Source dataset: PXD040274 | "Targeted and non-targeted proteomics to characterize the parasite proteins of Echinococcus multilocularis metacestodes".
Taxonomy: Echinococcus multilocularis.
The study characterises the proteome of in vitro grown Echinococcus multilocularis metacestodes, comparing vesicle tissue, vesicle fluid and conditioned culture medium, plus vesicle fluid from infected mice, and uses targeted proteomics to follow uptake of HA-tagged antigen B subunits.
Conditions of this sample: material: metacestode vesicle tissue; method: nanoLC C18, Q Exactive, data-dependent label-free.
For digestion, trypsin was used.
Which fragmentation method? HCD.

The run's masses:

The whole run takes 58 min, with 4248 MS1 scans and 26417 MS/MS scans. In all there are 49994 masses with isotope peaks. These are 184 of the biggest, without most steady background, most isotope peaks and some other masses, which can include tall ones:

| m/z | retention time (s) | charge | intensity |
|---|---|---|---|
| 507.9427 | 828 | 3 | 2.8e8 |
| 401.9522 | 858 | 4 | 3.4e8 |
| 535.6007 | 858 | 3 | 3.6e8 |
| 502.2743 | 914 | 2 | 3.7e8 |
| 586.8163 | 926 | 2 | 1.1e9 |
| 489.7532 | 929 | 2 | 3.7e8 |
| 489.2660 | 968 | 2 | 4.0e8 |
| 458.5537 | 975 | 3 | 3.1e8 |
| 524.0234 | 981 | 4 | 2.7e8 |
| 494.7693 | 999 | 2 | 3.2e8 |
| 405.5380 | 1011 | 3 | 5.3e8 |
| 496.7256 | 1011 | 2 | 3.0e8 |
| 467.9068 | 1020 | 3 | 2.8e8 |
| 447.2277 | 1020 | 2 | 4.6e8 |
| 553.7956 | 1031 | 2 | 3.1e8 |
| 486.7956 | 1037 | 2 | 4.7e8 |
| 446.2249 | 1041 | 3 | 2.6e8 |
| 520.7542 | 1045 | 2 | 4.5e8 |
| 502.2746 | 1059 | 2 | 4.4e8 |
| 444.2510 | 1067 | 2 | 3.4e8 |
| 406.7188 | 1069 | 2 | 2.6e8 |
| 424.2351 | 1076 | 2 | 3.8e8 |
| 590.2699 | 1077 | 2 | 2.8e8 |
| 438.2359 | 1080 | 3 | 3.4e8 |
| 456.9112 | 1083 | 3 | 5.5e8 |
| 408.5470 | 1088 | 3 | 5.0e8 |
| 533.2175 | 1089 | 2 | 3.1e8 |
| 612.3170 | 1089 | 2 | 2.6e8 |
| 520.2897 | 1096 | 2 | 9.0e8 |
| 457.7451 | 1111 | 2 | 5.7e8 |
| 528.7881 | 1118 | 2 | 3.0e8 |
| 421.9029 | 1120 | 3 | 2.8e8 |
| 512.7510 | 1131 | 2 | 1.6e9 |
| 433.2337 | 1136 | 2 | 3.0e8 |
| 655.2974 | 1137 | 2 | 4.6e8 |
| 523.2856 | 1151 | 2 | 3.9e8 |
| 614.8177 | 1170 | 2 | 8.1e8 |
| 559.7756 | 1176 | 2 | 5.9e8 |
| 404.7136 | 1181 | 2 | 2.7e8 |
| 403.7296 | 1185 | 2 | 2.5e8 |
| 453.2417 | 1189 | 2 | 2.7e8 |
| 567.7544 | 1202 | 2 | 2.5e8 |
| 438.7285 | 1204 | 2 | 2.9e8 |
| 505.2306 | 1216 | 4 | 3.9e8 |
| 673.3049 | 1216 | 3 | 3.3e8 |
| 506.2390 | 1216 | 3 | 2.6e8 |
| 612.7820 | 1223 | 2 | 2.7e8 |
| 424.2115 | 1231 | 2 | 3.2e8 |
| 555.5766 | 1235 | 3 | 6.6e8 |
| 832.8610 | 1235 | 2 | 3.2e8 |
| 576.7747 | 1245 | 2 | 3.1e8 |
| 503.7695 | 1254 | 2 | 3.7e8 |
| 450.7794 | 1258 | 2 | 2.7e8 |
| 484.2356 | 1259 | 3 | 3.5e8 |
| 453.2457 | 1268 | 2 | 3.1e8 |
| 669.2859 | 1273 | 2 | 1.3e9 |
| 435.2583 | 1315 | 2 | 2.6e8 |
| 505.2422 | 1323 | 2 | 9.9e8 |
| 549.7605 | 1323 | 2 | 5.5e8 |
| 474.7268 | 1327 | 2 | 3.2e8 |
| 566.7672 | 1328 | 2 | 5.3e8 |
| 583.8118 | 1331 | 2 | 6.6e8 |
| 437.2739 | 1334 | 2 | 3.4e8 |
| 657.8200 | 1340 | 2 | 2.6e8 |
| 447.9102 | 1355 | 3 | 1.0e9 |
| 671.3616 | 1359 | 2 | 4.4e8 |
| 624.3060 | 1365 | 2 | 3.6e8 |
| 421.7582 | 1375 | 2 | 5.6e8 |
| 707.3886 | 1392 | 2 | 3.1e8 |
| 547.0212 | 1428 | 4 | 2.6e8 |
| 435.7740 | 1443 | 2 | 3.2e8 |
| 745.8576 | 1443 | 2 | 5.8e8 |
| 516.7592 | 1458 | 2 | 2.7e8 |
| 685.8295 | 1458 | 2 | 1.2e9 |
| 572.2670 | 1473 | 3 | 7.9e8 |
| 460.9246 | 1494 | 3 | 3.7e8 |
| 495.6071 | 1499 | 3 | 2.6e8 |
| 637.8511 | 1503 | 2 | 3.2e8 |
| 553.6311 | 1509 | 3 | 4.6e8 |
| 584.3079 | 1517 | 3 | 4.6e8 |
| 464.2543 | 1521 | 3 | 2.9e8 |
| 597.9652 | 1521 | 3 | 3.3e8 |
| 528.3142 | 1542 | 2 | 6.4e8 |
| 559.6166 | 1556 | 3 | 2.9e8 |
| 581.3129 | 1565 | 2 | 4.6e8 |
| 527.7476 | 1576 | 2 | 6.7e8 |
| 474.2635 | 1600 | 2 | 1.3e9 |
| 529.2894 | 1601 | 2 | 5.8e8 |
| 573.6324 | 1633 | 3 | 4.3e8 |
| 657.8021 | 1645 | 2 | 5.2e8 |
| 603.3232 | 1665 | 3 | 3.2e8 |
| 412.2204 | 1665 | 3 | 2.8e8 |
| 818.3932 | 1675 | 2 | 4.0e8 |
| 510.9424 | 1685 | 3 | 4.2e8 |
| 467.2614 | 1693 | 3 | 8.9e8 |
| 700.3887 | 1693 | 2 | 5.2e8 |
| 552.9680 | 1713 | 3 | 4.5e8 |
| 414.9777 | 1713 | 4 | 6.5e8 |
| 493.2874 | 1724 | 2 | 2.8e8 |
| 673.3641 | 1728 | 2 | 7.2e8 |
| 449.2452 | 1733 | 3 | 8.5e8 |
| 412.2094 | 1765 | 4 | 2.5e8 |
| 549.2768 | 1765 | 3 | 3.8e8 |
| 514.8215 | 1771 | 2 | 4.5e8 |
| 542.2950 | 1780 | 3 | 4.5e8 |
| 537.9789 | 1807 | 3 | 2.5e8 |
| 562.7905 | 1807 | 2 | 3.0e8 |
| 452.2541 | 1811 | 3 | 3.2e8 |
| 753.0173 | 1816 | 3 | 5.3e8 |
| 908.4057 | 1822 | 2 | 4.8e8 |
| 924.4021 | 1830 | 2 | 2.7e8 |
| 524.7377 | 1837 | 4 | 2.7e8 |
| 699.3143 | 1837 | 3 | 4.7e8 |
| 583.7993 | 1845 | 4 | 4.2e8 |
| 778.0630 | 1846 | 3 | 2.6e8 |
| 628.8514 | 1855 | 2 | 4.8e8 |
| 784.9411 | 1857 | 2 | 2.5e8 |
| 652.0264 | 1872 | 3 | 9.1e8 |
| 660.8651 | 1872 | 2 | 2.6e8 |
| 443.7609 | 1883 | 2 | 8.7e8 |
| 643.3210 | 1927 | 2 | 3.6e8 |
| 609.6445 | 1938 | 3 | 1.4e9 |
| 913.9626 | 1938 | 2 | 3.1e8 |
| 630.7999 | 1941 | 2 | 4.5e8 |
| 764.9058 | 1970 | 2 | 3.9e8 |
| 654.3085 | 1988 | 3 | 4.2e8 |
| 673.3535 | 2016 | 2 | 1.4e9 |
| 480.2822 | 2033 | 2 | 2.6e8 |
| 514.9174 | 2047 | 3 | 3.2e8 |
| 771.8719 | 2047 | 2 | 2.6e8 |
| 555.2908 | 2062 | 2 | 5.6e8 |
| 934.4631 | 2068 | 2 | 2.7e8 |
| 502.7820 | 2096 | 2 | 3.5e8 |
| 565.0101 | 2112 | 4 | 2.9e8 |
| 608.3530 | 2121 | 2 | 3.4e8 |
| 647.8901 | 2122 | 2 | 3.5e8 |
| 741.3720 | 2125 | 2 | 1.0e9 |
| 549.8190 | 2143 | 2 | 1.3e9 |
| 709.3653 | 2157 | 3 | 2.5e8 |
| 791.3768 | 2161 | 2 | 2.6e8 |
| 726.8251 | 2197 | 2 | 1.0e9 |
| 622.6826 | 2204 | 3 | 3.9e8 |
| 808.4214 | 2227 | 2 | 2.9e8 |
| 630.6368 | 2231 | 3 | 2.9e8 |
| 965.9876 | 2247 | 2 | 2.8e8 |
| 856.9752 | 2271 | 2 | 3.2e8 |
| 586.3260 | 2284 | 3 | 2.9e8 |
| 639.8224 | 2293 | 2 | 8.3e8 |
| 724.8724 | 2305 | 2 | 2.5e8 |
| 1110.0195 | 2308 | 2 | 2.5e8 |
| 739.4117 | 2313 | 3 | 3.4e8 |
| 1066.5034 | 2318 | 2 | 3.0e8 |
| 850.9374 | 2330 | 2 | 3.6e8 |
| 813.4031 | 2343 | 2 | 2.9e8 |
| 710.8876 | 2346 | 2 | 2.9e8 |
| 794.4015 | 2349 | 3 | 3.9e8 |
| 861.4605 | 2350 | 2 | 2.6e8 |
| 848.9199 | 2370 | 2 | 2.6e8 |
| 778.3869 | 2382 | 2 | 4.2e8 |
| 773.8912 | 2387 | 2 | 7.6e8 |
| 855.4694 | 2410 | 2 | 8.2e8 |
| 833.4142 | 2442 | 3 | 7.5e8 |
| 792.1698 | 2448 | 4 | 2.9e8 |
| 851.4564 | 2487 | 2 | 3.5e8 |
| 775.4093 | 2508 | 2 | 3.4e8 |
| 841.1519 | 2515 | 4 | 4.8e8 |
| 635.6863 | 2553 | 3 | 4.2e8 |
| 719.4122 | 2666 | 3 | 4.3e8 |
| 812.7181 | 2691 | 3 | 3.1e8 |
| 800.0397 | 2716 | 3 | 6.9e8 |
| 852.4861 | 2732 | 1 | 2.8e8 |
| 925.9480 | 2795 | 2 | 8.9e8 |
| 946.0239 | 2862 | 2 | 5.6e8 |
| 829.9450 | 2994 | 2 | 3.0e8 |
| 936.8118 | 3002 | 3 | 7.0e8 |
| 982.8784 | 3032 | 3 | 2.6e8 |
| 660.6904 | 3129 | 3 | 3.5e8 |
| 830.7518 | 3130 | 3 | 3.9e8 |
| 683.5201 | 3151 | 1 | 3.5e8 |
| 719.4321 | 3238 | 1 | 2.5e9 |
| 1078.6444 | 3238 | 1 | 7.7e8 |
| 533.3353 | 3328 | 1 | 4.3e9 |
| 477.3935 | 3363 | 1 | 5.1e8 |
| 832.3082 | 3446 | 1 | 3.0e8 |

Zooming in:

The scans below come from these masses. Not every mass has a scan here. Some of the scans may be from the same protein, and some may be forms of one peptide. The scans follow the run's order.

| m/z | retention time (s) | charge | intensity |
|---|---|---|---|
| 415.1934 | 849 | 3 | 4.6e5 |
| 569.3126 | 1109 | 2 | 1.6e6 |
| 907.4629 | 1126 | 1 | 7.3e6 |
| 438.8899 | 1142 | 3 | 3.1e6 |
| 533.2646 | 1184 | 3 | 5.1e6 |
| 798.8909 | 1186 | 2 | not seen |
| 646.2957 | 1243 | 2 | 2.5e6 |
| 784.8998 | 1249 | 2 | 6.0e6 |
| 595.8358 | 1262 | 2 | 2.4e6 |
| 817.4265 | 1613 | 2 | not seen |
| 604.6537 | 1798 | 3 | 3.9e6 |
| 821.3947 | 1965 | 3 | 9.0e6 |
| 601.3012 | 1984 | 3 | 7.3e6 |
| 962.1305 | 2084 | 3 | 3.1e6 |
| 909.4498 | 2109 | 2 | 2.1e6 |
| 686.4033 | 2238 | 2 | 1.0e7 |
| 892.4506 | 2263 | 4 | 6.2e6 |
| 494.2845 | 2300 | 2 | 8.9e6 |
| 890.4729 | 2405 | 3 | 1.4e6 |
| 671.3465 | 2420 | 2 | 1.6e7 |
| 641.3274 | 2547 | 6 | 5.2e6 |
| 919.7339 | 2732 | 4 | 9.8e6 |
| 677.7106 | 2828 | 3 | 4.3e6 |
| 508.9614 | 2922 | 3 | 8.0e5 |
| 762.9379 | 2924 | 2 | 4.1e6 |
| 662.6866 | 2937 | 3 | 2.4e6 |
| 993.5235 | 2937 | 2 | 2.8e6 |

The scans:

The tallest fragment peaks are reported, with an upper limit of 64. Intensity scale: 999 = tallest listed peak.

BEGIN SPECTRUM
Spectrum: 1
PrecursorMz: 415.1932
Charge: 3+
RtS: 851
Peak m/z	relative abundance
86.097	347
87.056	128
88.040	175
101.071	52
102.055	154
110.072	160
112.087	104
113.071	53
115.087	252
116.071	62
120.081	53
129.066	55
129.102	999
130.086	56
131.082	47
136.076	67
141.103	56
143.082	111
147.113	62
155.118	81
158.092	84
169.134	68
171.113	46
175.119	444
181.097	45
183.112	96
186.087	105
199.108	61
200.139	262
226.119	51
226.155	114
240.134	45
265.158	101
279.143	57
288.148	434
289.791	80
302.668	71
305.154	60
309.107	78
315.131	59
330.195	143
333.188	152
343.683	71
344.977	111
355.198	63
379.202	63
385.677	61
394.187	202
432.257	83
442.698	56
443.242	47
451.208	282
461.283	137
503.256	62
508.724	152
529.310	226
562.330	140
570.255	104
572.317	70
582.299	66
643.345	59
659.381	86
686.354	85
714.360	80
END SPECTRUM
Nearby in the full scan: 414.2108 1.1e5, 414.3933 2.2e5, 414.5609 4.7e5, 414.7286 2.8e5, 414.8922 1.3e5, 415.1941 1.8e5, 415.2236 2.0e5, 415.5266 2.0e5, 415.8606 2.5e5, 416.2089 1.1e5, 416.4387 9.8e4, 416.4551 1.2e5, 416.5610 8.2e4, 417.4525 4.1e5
Peak annotations: 175.119 [y1] | 288.148 [y4++] | 394.187 [y6++] | 451.208 [y7++] | 508.724 [y8++] | 158.092 [y1-NH3] | 279.143 [y4-H2O++] | 385.677 [y6-NH3++] | 442.698 [y7-NH3++] | 87.056 [a1] | 200.139 [a2] | 86.097 [L/I immonium] | 88.040 [D immonium] | 102.055 [E immonium] | 112.087 [R-NH3 immonium]
Proposed sequence: NLDNPDERDR [secure, 99%]
From: Oligomeric golgi complex subunit 5 (EmuJ_000216700, A0A087W0X1)

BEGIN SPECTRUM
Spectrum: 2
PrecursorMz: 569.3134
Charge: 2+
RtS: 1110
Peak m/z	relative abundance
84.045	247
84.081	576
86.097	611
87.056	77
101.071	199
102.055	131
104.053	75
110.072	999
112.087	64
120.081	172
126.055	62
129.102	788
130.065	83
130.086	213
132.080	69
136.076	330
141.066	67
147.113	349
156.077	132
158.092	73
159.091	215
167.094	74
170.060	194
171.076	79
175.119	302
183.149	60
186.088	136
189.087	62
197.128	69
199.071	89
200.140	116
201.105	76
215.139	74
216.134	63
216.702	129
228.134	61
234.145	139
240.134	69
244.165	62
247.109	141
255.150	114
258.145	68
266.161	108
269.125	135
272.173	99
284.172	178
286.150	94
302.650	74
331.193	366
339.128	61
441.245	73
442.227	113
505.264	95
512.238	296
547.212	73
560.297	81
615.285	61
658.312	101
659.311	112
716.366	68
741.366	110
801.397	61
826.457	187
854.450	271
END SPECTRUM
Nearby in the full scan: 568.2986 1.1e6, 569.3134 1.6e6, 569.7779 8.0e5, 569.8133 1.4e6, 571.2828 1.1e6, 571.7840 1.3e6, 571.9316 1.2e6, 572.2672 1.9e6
Peak annotations: 147.113 [y1] | 284.172 [y2] | 286.150 [b2] | 741.366 [b6] | 854.450 [b7] | 129.102 [y1-H2O] | 130.086 [y1-NH3] | 266.161 [y2-H2O] | 269.125 [b2-NH3] | 102.055 [a1] | 826.457 [a7] | 84.045 [E-H2O immonium] | 84.081 [K-NH3 immonium] | 86.097 [L/I immonium] | 110.072 [H immonium] | 112.087 [R-NH3 immonium] | 159.091 [W immonium]
Proposed sequence: ERPAWTLHK [secure, 98%]
From: Coatomer subunit alpha (EmuJ_000424800, A0A068XXS2)

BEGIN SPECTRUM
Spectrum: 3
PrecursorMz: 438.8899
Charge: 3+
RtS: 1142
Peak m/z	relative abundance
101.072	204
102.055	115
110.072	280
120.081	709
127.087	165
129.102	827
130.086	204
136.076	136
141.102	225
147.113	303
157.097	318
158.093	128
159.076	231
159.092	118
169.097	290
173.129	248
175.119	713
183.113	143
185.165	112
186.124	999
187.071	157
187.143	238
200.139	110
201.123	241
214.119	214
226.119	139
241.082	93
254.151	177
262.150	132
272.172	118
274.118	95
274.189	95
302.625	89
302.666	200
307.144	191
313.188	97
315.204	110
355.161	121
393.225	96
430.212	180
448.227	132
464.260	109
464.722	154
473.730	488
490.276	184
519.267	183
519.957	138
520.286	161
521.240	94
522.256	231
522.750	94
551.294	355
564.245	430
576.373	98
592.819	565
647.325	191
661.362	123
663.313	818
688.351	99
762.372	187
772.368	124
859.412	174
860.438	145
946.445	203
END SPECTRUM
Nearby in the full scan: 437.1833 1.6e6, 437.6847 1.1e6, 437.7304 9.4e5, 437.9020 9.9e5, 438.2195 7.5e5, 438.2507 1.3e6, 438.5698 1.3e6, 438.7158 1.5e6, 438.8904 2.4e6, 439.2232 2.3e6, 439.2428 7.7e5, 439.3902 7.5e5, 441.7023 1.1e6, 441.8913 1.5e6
Peak annotations: 175.119 [y1] | 393.225 [y3] | 464.260 [y4] | 551.294 [y5] | 688.351 [y6] | 859.412 [y9] | 430.212 [y9++] | 946.445 [y10] | 473.730 [y10++] | 522.256 [y11++] | 159.076 [b2] | 158.093 [y1-NH3] | 464.722 [y10-H2O++] | 254.151 [b3-H2O] | 110.072 [H immonium] | 120.081 [F immonium]
Proposed sequence: ASLPSGGGHSAAFR [secure, 99%]
From: Oligomeric golgi complex subunit 5 (EmuJ_000216700, A0A087W0X1)

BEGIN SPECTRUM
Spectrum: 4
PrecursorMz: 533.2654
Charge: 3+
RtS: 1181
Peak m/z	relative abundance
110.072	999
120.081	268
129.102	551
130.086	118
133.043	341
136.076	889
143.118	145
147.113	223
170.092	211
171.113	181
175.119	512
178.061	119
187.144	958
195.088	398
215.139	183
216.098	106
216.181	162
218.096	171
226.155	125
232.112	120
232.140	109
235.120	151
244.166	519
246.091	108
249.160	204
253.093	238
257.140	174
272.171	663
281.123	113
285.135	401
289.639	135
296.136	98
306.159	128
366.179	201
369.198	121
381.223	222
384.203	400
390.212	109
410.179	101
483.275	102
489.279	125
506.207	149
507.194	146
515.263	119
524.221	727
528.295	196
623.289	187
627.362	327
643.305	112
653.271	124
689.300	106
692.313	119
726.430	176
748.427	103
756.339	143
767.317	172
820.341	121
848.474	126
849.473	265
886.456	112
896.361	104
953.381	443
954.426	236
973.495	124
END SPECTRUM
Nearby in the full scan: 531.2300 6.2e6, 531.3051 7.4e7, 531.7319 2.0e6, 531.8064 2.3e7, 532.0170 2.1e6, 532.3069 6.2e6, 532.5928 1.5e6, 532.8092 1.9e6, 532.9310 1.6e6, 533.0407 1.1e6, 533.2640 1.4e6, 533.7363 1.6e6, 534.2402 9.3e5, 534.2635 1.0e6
Peak annotations: 147.113 [y1] | 244.166 [y2] | 381.223 [y3] | 528.295 [y4] | 627.362 [y5] | 726.430 [y6] | 886.456 [y7] | 973.495 [y8] | 195.088 [b2] | 296.136 [b3] | 410.179 [b4] | 524.221 [b5] | 623.289 [b6] | 129.102 [y1-H2O] | 130.086 [y1-NH3] | 226.155 [y2-H2O] | 506.207 [b5-H2O] | 507.194 [b5-NH3] | 692.313 [b7-H2O] | 384.203 [int VFH] | 483.275 [int VVFH] | 110.072 [H immonium] | 120.081 [F immonium] | 133.043 [C(cam) immonium]
Proposed sequence: GHTNNVSC[Carbamidomethyl]VVFHPK isolated at M+2 [secure, 99%]
From: Coatomer subunit alpha (EmuJ_000424800, A0A068XXS2)

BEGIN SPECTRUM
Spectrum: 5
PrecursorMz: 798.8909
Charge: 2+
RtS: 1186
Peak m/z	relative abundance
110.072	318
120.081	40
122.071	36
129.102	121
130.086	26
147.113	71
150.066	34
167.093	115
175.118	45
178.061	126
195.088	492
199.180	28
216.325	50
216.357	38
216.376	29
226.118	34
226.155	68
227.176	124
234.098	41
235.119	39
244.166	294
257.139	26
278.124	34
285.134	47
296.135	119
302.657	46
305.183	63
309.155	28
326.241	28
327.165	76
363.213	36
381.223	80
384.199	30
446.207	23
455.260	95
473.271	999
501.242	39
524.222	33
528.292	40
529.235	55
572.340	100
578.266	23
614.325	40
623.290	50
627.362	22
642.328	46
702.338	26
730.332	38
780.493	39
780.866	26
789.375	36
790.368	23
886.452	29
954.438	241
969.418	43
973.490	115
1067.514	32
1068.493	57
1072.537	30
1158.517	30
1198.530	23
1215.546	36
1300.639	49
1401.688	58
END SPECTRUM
Peak annotations: 147.113 [y1] | 244.166 [y2] | 381.223 [y3] | 528.292 [y4] | 627.362 [y5] | 886.452 [y7] | 973.490 [y8] | 1300.639 [y11] | 1401.688 [y12] | 195.088 [b2] | 296.135 [b3] | 524.222 [b5] | 623.290 [b6] | 969.418 [b9] | 1068.493 [b10] | 1215.546 [b11] | 129.102 [y1-H2O] | 130.086 [y1-NH3] | 226.155 [y2-H2O] | 363.213 [y3-H2O] | 278.124 [b3-H2O] | 1198.530 [b11-NH3] | 167.093 [a2] | 789.375 [precursor-H2O++] | 235.119 [int HP] | 257.139 [int FH-CO] | 285.134 [int FH] | 446.207 [int VSC[Carbamidomethyl]V] | 110.072 [H immonium] | 120.081 [F immonium]
Proposed sequence: GHTNNVSC[Carbamidomethyl]VVFHPK isolated at M+1 [secure, 99%]
From: Coatomer subunit alpha (EmuJ_000424800, A0A068XXS2)

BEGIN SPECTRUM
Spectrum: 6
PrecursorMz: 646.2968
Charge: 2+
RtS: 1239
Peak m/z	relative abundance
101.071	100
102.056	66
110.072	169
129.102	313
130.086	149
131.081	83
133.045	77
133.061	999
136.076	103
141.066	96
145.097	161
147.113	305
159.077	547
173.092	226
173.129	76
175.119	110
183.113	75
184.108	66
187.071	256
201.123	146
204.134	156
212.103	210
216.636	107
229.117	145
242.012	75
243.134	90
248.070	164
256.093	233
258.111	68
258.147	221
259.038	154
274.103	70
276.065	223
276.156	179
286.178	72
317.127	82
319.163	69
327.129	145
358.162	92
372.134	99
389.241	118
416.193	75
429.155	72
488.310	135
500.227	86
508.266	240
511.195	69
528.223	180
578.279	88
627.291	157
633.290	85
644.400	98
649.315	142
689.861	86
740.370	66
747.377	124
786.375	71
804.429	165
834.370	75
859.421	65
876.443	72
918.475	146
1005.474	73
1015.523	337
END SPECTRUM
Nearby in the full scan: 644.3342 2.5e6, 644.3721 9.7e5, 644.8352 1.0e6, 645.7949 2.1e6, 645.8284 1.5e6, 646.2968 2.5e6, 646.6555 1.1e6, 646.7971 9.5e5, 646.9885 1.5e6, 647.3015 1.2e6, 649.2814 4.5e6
Peak annotations: 147.113 [y1] | 276.156 [y2] | 389.241 [y3] | 488.310 [y4] | 644.400 [y6] | 804.429 [y7] | 918.475 [y8] | 1015.523 [y9] | 508.266 [y9++] | 276.065 [b2] | 129.102 [y1-H2O] | 130.086 [y1-NH3] | 258.147 [y2-H2O] | 248.070 [a2] | 317.127 [int C[Carbamidomethyl]GV] | 372.134 [int C[Carbamidomethyl]PN] | 429.155 [int PNC[Carbamidomethyl]G] | 528.223 [int PNC[Carbamidomethyl]GV] | 627.291 [int PNC[Carbamidomethyl]GVV] | 102.056 [E immonium] | 133.045 [C(cam) immonium]
Proposed sequence: DC[Carbamidomethyl]PNC[Carbamidomethyl]GVVIEK isolated at M+1 [secure, 99%]
From: RBR-type E3 ubiquitin transferase (EmuJ_001177850, A0A068XYB1)

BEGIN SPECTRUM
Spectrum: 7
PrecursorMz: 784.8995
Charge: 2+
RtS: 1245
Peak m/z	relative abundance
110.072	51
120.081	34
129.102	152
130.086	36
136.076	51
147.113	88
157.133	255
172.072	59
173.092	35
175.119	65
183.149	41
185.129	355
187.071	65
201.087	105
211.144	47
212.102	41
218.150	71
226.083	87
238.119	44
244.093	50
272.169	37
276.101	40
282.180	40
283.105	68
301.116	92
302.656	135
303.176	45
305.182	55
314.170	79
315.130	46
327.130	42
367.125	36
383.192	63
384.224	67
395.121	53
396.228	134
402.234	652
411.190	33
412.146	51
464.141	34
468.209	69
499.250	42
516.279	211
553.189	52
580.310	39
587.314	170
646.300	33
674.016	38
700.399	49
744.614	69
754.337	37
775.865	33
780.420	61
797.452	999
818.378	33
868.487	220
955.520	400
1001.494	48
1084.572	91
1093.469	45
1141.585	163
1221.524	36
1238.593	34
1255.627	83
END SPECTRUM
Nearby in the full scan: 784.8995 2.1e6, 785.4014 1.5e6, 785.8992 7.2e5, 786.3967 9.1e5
Peak annotations: 147.113 [y1] | 218.150 [y2] | 305.182 [y3] | 402.234 [y4] | 516.279 [y5] | 587.314 [y6] | 700.399 [y7] | 797.452 [y8] | 868.487 [y9] | 955.520 [y10] | 1084.572 [y11] | 1141.585 [y12] | 1255.627 [y13] | 185.129 [b2] | 314.170 [b3] | 129.102 [y1-H2O] | 130.086 [y1-NH3] | 384.224 [y4-H2O] | 499.250 [y5-NH3] | 780.420 [y8-NH3] | 1238.593 [y13-NH3] | 411.190 [b4-NH3] | 468.209 [b5-NH3] | 754.337 [b8-H2O] | 157.133 [a2] | 172.072 [int NG] | 173.092 [int AE-CO] | 183.149 [int PL-CO] | 187.071 [int GE] | 201.087 [int AE] | 211.144 [int PL] | 212.102 [int NP] | 226.083 [int EN-H2O] | 244.093 [int EN] | 282.180 [int APL] | 283.105 [int ENG-H2O] | 301.116 [int ENG] | 315.130 [int AEN] | 580.310 [int PLANPS]
Proposed sequence: LAENGESAPLANPSAK [secure, 99%]
From: Coatomer subunit alpha (EmuJ_000424800, A0A068XXS2)

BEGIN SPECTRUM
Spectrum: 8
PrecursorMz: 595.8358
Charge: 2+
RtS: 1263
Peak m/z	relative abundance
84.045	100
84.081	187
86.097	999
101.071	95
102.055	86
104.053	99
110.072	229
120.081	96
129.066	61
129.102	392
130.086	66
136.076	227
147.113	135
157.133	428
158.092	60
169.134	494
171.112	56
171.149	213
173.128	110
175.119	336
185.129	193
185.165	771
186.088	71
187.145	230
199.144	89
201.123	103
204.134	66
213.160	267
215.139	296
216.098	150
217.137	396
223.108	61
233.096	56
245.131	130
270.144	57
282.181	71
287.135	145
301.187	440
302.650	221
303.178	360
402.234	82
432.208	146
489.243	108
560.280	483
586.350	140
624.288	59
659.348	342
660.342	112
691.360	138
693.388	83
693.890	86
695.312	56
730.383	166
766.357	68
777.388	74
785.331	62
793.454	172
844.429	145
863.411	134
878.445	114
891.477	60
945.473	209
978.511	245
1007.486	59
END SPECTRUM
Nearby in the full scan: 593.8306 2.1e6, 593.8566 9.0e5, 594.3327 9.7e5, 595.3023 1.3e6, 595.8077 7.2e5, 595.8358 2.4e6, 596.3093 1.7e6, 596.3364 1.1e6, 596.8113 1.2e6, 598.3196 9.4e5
Peak annotations: 147.113 [y1] | 204.134 [y2] | 301.187 [y3] | 402.234 [y4] | 691.360 [y7] | 891.477 [y9] | 978.511 [y10] | 213.160 [b2] | 129.102 [y1-H2O] | 130.086 [y1-NH3] | 282.181 [b3-H2O] | 185.165 [a2] | 84.081 [K-NH3 immonium] | 86.097 [L/I immonium]
Proposed sequence: VISSLTSTTPGK [secure, 99%]
From: Oligomeric golgi complex subunit 5 (EmuJ_000216700, A0A087W0X1)
Looks chimeric with: LMTNAVAADAGR, charge 2, m/z 595.30; its peaks: 175.119 [y1] | 245.131 [b2] | 303.178 [y3] | 489.243 [y5] | 560.280 [y6] | 659.348 [y7] | 730.383 [y8] | 844.429 [y9] | 945.473 [y10]

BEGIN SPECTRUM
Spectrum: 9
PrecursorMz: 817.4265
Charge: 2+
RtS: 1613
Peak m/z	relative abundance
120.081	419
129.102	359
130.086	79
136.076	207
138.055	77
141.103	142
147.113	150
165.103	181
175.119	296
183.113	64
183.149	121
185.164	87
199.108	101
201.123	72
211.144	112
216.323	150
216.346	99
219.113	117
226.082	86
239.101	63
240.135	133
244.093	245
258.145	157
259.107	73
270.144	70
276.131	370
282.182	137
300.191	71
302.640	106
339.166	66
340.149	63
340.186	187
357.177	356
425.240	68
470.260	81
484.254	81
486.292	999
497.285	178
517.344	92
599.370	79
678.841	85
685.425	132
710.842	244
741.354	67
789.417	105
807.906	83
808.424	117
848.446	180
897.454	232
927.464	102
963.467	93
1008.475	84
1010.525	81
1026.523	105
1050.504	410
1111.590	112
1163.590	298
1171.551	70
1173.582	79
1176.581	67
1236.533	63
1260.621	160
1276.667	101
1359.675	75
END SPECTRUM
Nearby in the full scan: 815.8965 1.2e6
Peak annotations: 175.119 [y1] | 517.344 [y4] | 848.446 [y7] | 963.467 [y8] | 1050.504 [y9] | 1163.590 [y10] | 1276.667 [y11] | 244.093 [b2] | 357.177 [b3] | 470.260 [b4] | 226.082 [b2-H2O] | 339.166 [b3-H2O] | 340.149 [b3-NH3]
Proposed sequence: QDLLLSDSEDKTIR isolated at M+1 [secure, 99%]
From: Coatomer subunit alpha (EmuJ_000424800, A0A068XXS2)

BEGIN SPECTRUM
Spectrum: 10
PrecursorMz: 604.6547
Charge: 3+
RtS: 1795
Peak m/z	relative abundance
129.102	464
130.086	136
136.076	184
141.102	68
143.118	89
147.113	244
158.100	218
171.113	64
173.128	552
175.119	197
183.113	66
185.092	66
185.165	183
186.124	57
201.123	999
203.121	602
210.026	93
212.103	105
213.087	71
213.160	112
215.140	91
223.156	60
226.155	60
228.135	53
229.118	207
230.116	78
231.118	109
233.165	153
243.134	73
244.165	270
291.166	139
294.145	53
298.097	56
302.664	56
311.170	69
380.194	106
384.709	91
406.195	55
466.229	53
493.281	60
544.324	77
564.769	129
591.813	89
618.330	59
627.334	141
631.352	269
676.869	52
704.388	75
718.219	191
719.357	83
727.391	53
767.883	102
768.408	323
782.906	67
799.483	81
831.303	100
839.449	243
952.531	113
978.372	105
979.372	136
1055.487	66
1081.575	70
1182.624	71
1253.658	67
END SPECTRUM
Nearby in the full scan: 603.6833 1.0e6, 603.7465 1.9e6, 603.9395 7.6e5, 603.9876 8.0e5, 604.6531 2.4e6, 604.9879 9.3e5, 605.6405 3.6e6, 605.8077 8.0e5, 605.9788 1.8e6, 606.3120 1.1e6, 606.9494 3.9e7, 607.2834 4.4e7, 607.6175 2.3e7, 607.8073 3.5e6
Peak annotations: 175.119 [y1] | 544.324 [y5] | 631.352 [y6] | 768.408 [y7] | 384.709 [y7++] | 839.449 [y8] | 952.531 [y9] | 1081.575 [y10] | 1182.624 [y11] | 591.813 [y11++] | 1253.658 [y12] | 627.334 [y12++] | 676.869 [y13++] | 727.391 [y14++] | 231.118 [b2] | 618.330 [y12-H2O++] | 782.906 [y15-NH3++] | 203.121 [a2]
Proposed sequence: MVQTVATELAHSAAVQR [secure, 99%]
From: Oligomeric golgi complex subunit 5 (EmuJ_000216700, A0A087W0X1)

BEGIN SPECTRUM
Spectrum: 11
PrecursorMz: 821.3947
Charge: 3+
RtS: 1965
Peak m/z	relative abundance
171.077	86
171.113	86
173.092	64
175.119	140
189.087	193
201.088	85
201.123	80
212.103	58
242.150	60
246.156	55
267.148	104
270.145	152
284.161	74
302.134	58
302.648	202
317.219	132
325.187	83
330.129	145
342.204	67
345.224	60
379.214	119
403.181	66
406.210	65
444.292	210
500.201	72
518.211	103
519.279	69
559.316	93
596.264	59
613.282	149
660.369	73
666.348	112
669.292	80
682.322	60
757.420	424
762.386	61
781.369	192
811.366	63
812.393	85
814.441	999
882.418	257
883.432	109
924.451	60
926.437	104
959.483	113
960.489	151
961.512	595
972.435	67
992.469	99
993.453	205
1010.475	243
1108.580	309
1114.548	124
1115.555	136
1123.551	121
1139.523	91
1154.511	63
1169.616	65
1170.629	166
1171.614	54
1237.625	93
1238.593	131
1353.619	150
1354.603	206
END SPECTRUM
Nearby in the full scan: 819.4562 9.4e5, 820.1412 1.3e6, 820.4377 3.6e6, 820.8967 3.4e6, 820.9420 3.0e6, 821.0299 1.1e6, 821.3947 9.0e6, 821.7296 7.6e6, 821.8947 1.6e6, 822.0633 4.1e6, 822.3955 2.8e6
Peak annotations: 175.119 [y1] | 246.156 [y2] | 345.224 [y3] | 444.292 [y4] | 559.316 [y5] | 660.369 [y6] | 757.420 [y7] | 379.214 [y7++] | 814.441 [y8] | 961.512 [y9] | 1108.580 [y10] | 1237.625 [y11] | 669.292 [b7] | 926.437 [b10] | 1154.511 [b13] | 613.282 [b14++] | 1354.603 [b15] | 171.113 [int GL] | 173.092 [int AE-CO] | 201.088 [int AE]
Proposed sequence: GSNSVSHSGLGGNAEFFGPTDVVAR [secure, 99%]
From: Coatomer subunit alpha (EmuJ_000424800, A0A068XXS2)

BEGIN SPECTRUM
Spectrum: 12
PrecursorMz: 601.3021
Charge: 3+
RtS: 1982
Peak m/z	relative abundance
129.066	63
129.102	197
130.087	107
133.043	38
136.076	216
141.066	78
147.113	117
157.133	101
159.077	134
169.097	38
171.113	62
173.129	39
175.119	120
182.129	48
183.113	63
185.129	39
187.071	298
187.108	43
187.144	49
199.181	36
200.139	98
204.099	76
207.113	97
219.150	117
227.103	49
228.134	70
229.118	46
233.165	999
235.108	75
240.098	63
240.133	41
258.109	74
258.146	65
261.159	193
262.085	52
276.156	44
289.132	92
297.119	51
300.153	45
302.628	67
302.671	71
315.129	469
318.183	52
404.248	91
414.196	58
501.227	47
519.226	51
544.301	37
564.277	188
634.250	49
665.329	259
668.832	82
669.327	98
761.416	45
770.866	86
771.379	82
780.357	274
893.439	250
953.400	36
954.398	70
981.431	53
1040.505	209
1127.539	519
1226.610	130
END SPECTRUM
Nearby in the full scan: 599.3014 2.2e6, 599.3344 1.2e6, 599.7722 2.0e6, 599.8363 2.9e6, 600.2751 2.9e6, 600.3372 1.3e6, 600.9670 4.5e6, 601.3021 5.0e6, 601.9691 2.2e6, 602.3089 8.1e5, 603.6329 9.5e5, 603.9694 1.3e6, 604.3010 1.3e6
Peak annotations: none
Proposed sequence: unidentified

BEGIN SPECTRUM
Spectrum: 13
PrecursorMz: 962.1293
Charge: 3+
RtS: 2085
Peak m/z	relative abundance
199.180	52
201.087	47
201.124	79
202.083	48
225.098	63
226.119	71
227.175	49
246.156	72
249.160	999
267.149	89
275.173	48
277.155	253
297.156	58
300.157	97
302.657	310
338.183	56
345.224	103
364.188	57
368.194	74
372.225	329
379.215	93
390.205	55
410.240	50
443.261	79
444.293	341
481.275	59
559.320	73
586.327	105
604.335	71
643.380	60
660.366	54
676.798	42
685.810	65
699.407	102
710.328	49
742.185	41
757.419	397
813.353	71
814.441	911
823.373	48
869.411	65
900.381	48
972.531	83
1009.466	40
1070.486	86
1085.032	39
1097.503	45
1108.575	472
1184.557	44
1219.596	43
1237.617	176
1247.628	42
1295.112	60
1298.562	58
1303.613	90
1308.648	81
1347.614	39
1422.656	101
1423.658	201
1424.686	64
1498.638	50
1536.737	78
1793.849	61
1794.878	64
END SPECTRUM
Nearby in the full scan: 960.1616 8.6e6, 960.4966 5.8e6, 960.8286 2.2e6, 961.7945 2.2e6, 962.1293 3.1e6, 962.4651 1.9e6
Peak annotations: 246.156 [y2] | 345.224 [y3] | 444.293 [y4] | 559.320 [y5] | 660.366 [y6] | 757.419 [y7] | 379.215 [y7++] | 814.441 [y8] | 1108.575 [y10] | 1237.617 [y11] | 1308.648 [y12] | 1536.737 [y15] | 1303.613 [y27++] | 869.411 [y27+++] | 277.155 [b2] | 364.188 [b3] | 823.373 [b18++] | 1219.596 [y11-H2O] | 1295.112 [y27-NH3++] | 249.160 [a2] | 201.087 [int AE] | 201.124 [int LS] | 202.083 [int SN] | 225.098 [int SH]
Proposed sequence: YLSGGSNSVSHSGLGGNAEFFGPTDVVAR isolated at M+2 [secure, 98%]
From: Coatomer subunit alpha (EmuJ_000424800, A0A068XXS2)

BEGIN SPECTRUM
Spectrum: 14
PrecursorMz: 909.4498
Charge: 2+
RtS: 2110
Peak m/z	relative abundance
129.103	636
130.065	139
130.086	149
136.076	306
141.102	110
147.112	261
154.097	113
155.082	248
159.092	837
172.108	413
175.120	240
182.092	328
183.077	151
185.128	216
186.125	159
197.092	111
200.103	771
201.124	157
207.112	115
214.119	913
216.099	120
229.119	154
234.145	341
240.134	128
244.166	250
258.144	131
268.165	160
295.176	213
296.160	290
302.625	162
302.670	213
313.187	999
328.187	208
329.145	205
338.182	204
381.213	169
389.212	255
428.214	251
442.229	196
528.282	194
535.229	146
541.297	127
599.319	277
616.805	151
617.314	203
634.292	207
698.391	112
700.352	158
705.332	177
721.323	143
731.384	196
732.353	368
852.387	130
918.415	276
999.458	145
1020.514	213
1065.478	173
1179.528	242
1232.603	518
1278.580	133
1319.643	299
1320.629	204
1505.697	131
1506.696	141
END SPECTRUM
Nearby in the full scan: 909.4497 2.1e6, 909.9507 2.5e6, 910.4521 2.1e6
Peak annotations: 147.112 [y1] | 234.145 [y2] | 381.213 [y3] | 528.282 [y4] | 599.319 [y5] | 698.391 [y6] | 1232.603 [y11] | 616.805 [y11++] | 1319.643 [y12] | 200.103 [b2] | 313.187 [b3] | 129.103 [y1-H2O] | 130.086 [y1-NH3] | 182.092 [b2-H2O] | 183.077 [b2-NH3] | 295.176 [b3-H2O] | 296.160 [b3-NH3] | 172.108 [a2] | 185.128 [int AI] | 535.229 [int PDGQH] | 634.292 [int PDGQHV] | 159.092 [W immonium]
Proposed sequence: QAIWSPDGQHVAFFSK [secure, 99%]
From: Coatomer subunit alpha (EmuJ_000424800, A0A068XXS2)

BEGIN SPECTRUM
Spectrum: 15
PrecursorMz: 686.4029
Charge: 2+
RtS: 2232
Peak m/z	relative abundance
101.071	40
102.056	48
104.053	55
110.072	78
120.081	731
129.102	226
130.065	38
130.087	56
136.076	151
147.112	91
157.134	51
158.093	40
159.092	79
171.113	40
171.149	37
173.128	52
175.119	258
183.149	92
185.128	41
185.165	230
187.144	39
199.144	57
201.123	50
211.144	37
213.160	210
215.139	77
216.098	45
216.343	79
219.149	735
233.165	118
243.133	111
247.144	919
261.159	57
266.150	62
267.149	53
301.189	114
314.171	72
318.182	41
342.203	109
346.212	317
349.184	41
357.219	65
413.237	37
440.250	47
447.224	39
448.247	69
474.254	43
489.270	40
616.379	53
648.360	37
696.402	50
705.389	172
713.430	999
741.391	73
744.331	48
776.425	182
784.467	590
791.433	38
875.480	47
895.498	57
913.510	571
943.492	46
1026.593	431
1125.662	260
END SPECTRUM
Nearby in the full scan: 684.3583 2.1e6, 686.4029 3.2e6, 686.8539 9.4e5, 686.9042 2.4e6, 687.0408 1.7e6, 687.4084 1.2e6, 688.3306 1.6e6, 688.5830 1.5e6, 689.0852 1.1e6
Peak annotations: 175.119 [y1] | 616.379 [y6] | 713.430 [y7] | 357.219 [y7++] | 784.467 [y8] | 913.510 [y9] | 1026.593 [y10] | 1125.662 [y11] | 247.144 [b2] | 346.212 [b3] | 158.093 [y1-NH3] | 696.402 [y7-NH3] | 895.498 [y9-H2O] | 219.149 [a2] | 157.134 [int LA-CO] | 171.113 [int AV] | 171.149 [int VV-CO] | 185.128 [int LA] | 185.165 [int VL-CO] | 187.144 [int TL-CO] | 199.144 [int VV] | 213.160 [int VL] | 215.139 [int TL] | 243.133 [int LE] | 314.171 [int LEA] | 342.203 [int VLE] | 413.237 [int VLEA] | 440.250 [int PGTLA] | 102.056 [E immonium] | 120.081 [F immonium]
Proposed sequence: FVVLEAPGTLAVR [secure, 99%]
From: Coatomer subunit alpha (EmuJ_000424800, A0A068XXS2)

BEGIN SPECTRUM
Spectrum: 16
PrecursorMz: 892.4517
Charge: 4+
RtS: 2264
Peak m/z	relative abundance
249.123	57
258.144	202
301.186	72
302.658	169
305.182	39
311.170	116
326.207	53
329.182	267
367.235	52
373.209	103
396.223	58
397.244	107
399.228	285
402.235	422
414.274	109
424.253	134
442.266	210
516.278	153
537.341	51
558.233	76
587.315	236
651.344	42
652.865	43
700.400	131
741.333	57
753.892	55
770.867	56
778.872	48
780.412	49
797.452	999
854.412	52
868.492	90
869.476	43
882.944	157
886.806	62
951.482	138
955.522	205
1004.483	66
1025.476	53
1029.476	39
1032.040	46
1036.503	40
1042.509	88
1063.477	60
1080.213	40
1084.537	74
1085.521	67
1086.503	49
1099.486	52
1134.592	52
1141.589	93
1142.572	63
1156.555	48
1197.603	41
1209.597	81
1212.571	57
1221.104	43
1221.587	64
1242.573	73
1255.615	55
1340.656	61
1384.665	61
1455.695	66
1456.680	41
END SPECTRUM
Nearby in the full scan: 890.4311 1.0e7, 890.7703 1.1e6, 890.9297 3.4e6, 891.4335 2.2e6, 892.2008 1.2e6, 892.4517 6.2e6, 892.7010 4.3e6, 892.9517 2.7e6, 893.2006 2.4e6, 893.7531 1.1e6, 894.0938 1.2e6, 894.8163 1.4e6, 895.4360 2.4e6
Peak annotations: 305.182 [y3] | 402.235 [y4] | 516.278 [y5] | 587.315 [y6] | 700.400 [y7] | 797.452 [y8] | 399.228 [y8++] | 868.492 [y9] | 955.522 [y10] | 1141.589 [y12] | 1255.615 [y13] | 1384.665 [y14] | 1455.695 [y15] | 1085.521 [y21++] | 1221.104 [y24++] | 1004.483 [y29+++] | 258.144 [b3] | 329.182 [b4] | 442.266 [b5] | 311.170 [b4-H2O] | 424.253 [b5-H2O] | 537.341 [b6-H2O] | 753.892 [b15-H2O++] | 1340.656 [b26-H2O++] | 301.186 [a4] | 414.274 [a5] | 396.223 [int PLAN]
Proposed sequence: GSLALLTAC[Carbamidomethyl]THGLTQESEKLAENGESAPLANPSAK isolated at M+1 [secure, 98%]
From: Coatomer subunit alpha (EmuJ_000424800, A0A068XXS2)

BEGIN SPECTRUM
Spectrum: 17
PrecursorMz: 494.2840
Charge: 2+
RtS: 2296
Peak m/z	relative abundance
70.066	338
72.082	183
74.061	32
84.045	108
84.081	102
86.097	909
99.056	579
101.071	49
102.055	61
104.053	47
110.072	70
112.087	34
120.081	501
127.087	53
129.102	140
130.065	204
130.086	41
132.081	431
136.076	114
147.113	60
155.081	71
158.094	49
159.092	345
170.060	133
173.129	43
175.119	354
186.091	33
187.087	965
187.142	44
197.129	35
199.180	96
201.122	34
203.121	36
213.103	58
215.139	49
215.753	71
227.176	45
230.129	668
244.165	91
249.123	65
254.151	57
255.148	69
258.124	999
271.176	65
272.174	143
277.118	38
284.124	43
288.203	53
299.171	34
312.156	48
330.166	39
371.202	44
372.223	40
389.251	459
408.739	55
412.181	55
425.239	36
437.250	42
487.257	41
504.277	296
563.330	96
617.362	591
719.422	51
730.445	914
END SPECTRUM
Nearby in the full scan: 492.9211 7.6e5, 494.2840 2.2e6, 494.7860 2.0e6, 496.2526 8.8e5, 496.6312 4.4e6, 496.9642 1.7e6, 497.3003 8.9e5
Peak annotations: 175.119 [y1] | 288.203 [y2] | 389.251 [y3] | 504.277 [y4] | 617.362 [y5] | 730.445 [y6] | 258.124 [b2] | 158.094 [y1-NH3] | 271.176 [y2-NH3] | 372.223 [y3-NH3] | 230.129 [a2] | 187.142 [int TL-CO] | 197.129 [int TL-H2O] | 199.180 [int LL-CO] | 215.139 [int TL] | 227.176 [int LL] | 312.156 [int LDT-H2O] | 330.166 [int LDT] | 74.061 [T immonium] | 86.097 [L/I immonium] | 112.087 [R-NH3 immonium] | 159.092 [W immonium]
Proposed sequence: AWLLDTLR [secure, 99%]
From: Coatomer subunit alpha (EmuJ_000424800, A0A068XXS2)

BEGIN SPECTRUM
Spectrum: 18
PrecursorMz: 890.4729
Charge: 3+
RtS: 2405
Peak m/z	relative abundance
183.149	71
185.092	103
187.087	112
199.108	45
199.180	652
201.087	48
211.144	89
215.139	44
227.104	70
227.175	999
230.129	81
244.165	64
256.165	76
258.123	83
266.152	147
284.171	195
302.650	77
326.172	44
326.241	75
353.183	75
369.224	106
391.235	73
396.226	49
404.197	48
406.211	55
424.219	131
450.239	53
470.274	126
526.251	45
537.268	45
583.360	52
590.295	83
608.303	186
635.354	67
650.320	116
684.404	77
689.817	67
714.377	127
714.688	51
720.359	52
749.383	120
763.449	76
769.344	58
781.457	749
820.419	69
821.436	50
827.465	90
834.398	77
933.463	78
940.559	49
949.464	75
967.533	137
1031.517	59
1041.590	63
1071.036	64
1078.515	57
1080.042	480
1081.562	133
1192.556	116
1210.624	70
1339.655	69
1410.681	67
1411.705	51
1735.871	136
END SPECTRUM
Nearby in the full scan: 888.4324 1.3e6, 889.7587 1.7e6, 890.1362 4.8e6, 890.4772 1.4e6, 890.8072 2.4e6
Peak annotations: 284.171 [y2] | 470.274 [y4] | 583.360 [y5] | 684.404 [y6] | 781.457 [y7] | 391.235 [y7++] | 967.533 [y8] | 1081.562 [y9] | 1210.624 [y10] | 1339.655 [y11] | 1410.681 [y12] | 1735.871 [y15] | 1031.517 [y19++] | 1080.042 [y20++] | 227.175 [b2] | 326.241 [b3] | 763.449 [y7-H2O] | 1071.036 [y20-H2O++] | 199.180 [a2] | 185.092 [int PS] | 199.108 [int PT] | 201.087 [int AE] | 215.139 [int TL] | 227.104 [int PE] | 266.152 [int PPA] | 326.172 [int PEV] | 353.183 [int SPPA] | 424.219 [int PPASA] | 526.251 [int PEVAE] | 537.268 [int PSPPAS] | 635.354 [int PTLSVH]
Proposed sequence: LLVPSPPASAPEVAEENWPTLSVHK isolated at M+1 [secure, 99%]
From: Coatomer subunit alpha (EmuJ_000424800, A0A068XXS2)

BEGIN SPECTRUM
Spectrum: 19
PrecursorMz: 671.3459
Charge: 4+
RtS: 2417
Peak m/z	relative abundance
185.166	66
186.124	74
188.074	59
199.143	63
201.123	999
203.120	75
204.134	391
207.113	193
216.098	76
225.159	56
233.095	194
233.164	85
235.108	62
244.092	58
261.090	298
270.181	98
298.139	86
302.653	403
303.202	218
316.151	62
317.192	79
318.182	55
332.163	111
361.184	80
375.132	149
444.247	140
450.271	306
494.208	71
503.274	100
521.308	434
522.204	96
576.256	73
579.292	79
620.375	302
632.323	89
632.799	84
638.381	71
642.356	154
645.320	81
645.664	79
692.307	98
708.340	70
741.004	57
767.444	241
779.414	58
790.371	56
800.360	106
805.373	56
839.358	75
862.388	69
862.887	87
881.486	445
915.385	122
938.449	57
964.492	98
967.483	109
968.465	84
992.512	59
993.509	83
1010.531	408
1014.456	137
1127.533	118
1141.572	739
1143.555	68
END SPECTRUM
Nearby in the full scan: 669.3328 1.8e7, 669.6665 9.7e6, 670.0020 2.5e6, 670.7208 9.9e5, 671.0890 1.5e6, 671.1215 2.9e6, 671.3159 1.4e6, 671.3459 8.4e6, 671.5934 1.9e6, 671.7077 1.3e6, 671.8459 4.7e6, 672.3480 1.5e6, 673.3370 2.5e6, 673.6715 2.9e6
Peak annotations: 642.356 [y5] | 779.414 [y6] | 964.492 [y8] | 967.483 [y16++] | 645.320 [y16+++] | 270.181 [b3]
Proposed sequence: VAVVTDYPSQLMHYLGQHPEIQR isolated at M+1 [uncertain, 60%]
From: Glycerophosphodiester phosphodiesterase (EmuJ_001094000, A0A068YIS8), if the peptide is right

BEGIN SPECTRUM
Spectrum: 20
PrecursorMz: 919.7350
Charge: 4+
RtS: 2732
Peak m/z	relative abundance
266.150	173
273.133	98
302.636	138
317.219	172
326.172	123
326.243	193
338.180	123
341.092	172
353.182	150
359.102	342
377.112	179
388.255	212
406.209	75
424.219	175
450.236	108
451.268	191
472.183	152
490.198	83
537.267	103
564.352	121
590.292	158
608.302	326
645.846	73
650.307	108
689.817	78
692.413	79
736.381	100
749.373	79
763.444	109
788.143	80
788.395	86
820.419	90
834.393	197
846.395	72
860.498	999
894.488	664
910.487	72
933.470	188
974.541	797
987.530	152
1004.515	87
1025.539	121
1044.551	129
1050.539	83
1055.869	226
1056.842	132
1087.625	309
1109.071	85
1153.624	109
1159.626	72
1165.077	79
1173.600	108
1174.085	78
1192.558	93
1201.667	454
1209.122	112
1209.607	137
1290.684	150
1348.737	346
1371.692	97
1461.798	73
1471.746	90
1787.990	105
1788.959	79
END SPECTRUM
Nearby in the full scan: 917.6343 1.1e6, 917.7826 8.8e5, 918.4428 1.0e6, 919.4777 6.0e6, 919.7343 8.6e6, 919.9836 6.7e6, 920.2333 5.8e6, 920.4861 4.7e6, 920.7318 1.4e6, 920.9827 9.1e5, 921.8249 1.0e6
Peak annotations: 317.219 [y3] | 388.255 [y4] | 1025.539 [y9] | 1153.624 [y10] | 1290.684 [y11] | 645.846 [y11++] | 894.488 [y16++] | 987.530 [y17++] | 1044.551 [y18++] | 1109.071 [y19++] | 1173.600 [y20++] | 1209.122 [y21++] | 1371.692 [y24++] | 1055.869 [y29+++] | 326.243 [b3] | 1159.626 [b12] | 1165.077 [y20-NH3++] | 266.150 [int PPA] | 326.172 [int PEV] | 353.182 [int SPPA] | 424.219 [int PPASA] | 450.236 [int PSPPA] | 537.267 [int PSPPAS]
Proposed sequence: LLVPSPPASAPEVAEENWPTLSVHKDFFEVAIGK isolated at M+1 [secure, 99%]
From: Coatomer subunit alpha (EmuJ_000424800, A0A068XXS2)

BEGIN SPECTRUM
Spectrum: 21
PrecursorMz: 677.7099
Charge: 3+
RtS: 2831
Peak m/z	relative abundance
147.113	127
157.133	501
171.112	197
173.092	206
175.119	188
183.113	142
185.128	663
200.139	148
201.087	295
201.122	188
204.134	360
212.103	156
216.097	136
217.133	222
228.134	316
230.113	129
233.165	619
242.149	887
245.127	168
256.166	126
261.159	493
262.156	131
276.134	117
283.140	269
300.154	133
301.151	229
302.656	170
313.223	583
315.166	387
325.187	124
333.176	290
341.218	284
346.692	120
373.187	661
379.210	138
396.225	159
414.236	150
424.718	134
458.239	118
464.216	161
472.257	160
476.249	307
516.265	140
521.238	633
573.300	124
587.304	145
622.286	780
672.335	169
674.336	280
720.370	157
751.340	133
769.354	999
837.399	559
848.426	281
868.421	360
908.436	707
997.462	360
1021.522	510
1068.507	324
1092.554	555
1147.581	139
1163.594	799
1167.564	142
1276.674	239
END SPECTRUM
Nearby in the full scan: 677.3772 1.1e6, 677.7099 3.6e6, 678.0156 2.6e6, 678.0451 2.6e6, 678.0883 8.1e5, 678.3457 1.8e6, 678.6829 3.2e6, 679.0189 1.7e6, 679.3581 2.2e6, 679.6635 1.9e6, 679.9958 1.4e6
Peak annotations: none
Proposed sequence: no peptide assigned

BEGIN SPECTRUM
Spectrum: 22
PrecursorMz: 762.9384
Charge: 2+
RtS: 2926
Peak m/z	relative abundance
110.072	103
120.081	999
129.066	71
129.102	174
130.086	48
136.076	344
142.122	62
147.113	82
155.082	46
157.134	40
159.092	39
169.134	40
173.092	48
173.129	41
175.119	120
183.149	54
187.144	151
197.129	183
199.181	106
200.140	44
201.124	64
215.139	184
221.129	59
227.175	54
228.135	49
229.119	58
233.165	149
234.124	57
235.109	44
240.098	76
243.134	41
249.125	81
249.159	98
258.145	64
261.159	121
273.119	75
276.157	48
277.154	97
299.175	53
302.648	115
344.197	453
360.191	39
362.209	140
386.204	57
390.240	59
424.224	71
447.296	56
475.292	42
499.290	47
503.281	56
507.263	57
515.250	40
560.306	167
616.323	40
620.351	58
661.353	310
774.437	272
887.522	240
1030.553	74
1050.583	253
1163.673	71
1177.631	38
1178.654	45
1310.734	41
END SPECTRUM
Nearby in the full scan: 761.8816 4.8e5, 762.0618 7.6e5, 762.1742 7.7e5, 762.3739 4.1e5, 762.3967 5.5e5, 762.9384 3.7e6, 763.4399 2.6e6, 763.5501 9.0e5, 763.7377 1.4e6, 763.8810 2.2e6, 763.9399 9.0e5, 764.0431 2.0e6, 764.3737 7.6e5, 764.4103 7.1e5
Peak annotations: 147.113 [y1] | 276.157 [y2] | 503.281 [y4] | 560.306 [y5] | 661.353 [y6] | 774.437 [y7] | 887.522 [y8] | 1050.583 [y9] | 1163.673 [y10] | 1310.734 [y11] | 215.139 [b2] | 362.209 [b3] | 475.292 [b4] | 129.102 [y1-H2O] | 130.086 [y1-NH3] | 258.145 [y2-H2O] | 197.129 [b2-H2O] | 344.197 [b3-H2O] | 620.351 [b5-H2O] | 187.144 [a2] | 447.296 [a4] | 199.181 [int LI-CO] | 200.140 [int NL-CO] | 221.129 [int TF-CO] | 227.175 [int LI] | 228.135 [int NL] | 233.165 [int FL-CO] | 243.134 [int LE] | 249.125 [int TF] | 249.159 [int LY-CO] | 261.159 [int FL] | 273.119 [int TGN] | 277.154 [int LY] | 386.204 [int ITGN] | 390.240 [int LYL] | 424.224 [int FLY] | 120.081 [F immonium] | 136.076 [Y immonium]
Proposed sequence: LTFLYLITGNLEK [secure, 99%]
From: Coatomer subunit alpha (EmuJ_000424800, A0A068XXS2)

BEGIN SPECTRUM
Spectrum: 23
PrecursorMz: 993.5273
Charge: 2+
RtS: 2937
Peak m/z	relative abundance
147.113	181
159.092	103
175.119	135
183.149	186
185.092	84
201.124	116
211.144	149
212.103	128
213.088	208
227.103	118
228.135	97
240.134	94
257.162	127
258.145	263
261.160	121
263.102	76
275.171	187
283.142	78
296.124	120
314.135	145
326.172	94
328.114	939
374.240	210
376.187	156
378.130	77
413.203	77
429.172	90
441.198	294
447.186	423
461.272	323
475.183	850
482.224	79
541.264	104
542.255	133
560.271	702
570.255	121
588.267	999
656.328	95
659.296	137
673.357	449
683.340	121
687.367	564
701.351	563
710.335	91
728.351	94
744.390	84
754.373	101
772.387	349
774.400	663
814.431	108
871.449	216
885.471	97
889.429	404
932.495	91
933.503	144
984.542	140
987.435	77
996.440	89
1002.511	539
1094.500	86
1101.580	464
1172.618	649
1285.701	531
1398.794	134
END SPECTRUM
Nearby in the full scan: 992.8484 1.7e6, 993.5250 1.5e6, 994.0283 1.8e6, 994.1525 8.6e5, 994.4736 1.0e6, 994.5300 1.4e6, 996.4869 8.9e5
Peak annotations: 147.113 [y1] | 275.171 [y2] | 374.240 [y3] | 461.272 [y4] | 687.367 [y6] | 774.400 [y7] | 889.429 [y8] | 1002.511 [y9] | 1101.580 [y10] | 1172.618 [y11] | 1285.701 [y12] | 1398.794 [y13] | 211.144 [b2] | 326.172 [b3] | 441.198 [b4] | 588.267 [b5] | 701.351 [b6] | 814.431 [b7] | 885.471 [b8] | 984.542 [b9] | 257.162 [y2-H2O] | 258.145 [y2-NH3] | 570.255 [b5-H2O] | 683.340 [b6-H2O] | 183.149 [a2] | 413.203 [a4] | 560.271 [a5] | 673.357 [a6] | 185.092 [int SP] | 213.088 [int PD] | 227.103 [int PE] | 228.135 [int VQ] | 261.160 [int FI] | 263.102 [int DF] | 296.124 [int SPE-H2O] | 314.135 [int SPE] | 328.114 [int PDD] | 376.187 [int DFI] | 378.130 [int DDF] | 475.183 [int PDDF] | 541.264 [int PESVQ]
Proposed sequence: IPDDFILAVLDSPESVQK [secure, 99%]
From: RBR-type E3 ubiquitin transferase (EmuJ_001177850, A0A068XYB1)

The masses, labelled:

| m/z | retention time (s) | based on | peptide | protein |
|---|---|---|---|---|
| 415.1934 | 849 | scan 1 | NLDNPDERDR | Oligomeric golgi complex subunit 5 (A0A087W0X1) |
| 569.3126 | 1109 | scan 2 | ERPAWTLHK | Coatomer subunit alpha (A0A068XXS2) |
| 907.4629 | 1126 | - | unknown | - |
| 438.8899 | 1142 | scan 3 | ASLPSGGGHSAAFR | Oligomeric golgi complex subunit 5 (A0A087W0X1) |
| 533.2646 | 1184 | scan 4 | GHTNNVSC[Carbamidomethyl]VVFHPK isolated at M+2 | Coatomer subunit alpha (A0A068XXS2) |
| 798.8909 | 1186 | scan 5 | GHTNNVSC[Carbamidomethyl]VVFHPK isolated at M+1 | Coatomer subunit alpha (A0A068XXS2) |
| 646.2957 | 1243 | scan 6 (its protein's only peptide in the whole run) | DC[Carbamidomethyl]PNC[Carbamidomethyl]GVVIEK isolated at M+1 | RBR-type E3 ubiquitin transferase (A0A068XYB1) (rests on one peptide) |
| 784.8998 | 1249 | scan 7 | LAENGESAPLANPSAK | Coatomer subunit alpha (A0A068XXS2) |
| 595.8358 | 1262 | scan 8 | VISSLTSTTPGK | Oligomeric golgi complex subunit 5 (A0A087W0X1) |
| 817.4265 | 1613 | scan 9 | QDLLLSDSEDKTIR isolated at M+1 | Coatomer subunit alpha (A0A068XXS2) |
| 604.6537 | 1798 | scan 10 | MVQTVATELAHSAAVQR | Oligomeric golgi complex subunit 5 (A0A087W0X1) |
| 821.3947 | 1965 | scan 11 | GSNSVSHSGLGGNAEFFGPTDVVAR | Coatomer subunit alpha (A0A068XXS2) |
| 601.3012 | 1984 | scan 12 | unknown | - |
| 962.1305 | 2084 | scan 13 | YLSGGSNSVSHSGLGGNAEFFGPTDVVAR isolated at M+2 | Coatomer subunit alpha (A0A068XXS2) |
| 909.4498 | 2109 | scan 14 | QAIWSPDGQHVAFFSK | Coatomer subunit alpha (A0A068XXS2) |
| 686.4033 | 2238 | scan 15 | FVVLEAPGTLAVR | Coatomer subunit alpha (A0A068XXS2) |
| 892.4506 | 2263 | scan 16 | GSLALLTAC[Carbamidomethyl]THGLTQESEKLAENGESAPLANPSAK isolated at M+1 | Coatomer subunit alpha (A0A068XXS2) |
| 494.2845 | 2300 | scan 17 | AWLLDTLR | Coatomer subunit alpha (A0A068XXS2) |
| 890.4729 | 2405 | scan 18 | LLVPSPPASAPEVAEENWPTLSVHK isolated at M+1 | Coatomer subunit alpha (A0A068XXS2) |
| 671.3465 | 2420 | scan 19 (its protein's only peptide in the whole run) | VAVVTDYPSQLMHYLGQHPEIQR isolated at M+1 (uncertain) | Glycerophosphodiester phosphodiesterase (A0A068YIS8), if the peptide is right (rests on one peptide) |
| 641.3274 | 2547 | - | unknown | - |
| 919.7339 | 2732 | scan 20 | LLVPSPPASAPEVAEENWPTLSVHKDFFEVAIGK isolated at M+1 | Coatomer subunit alpha (A0A068XXS2) |
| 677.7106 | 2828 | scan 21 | unknown | - |
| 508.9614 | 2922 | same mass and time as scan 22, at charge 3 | LTFLYLITGNLEK | Coatomer subunit alpha (A0A068XXS2) |
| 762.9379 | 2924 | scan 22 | LTFLYLITGNLEK | Coatomer subunit alpha (A0A068XXS2) |
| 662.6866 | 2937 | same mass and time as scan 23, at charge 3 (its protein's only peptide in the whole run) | IPDDFILAVLDSPESVQK | RBR-type E3 ubiquitin transferase (A0A068XYB1) (rests on one peptide) |
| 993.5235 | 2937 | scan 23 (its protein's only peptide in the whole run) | IPDDFILAVLDSPESVQK | RBR-type E3 ubiquitin transferase (A0A068XYB1) (rests on one peptide) |

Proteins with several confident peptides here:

- Scans 1, 3, 8 and 10: 4 peptides of Oligomeric golgi complex subunit 5 (EmuJ_000216700, A0A087W0X1). These scans cover residues 211-236, 291-300 and 444-460 of its 834 residues.
- Scans 2, 4, 5, 7, 9, 11, 13, 14, 15, 16, 17, 18, 20 and 22: 13 peptides of Coatomer subunit alpha (EmuJ_000424800, A0A068XXS2). These scans cover residues 188-216, 257-292, 340-348, 450-462, 518-533, 729-741 and 781-849 of its 1293 residues.
- Scans 6 and 23: 2 peptides of RBR-type E3 ubiquitin transferase (EmuJ_001177850, A0A068XYB1). These scans cover residues 225-242 and 330-340 of its 527 residues.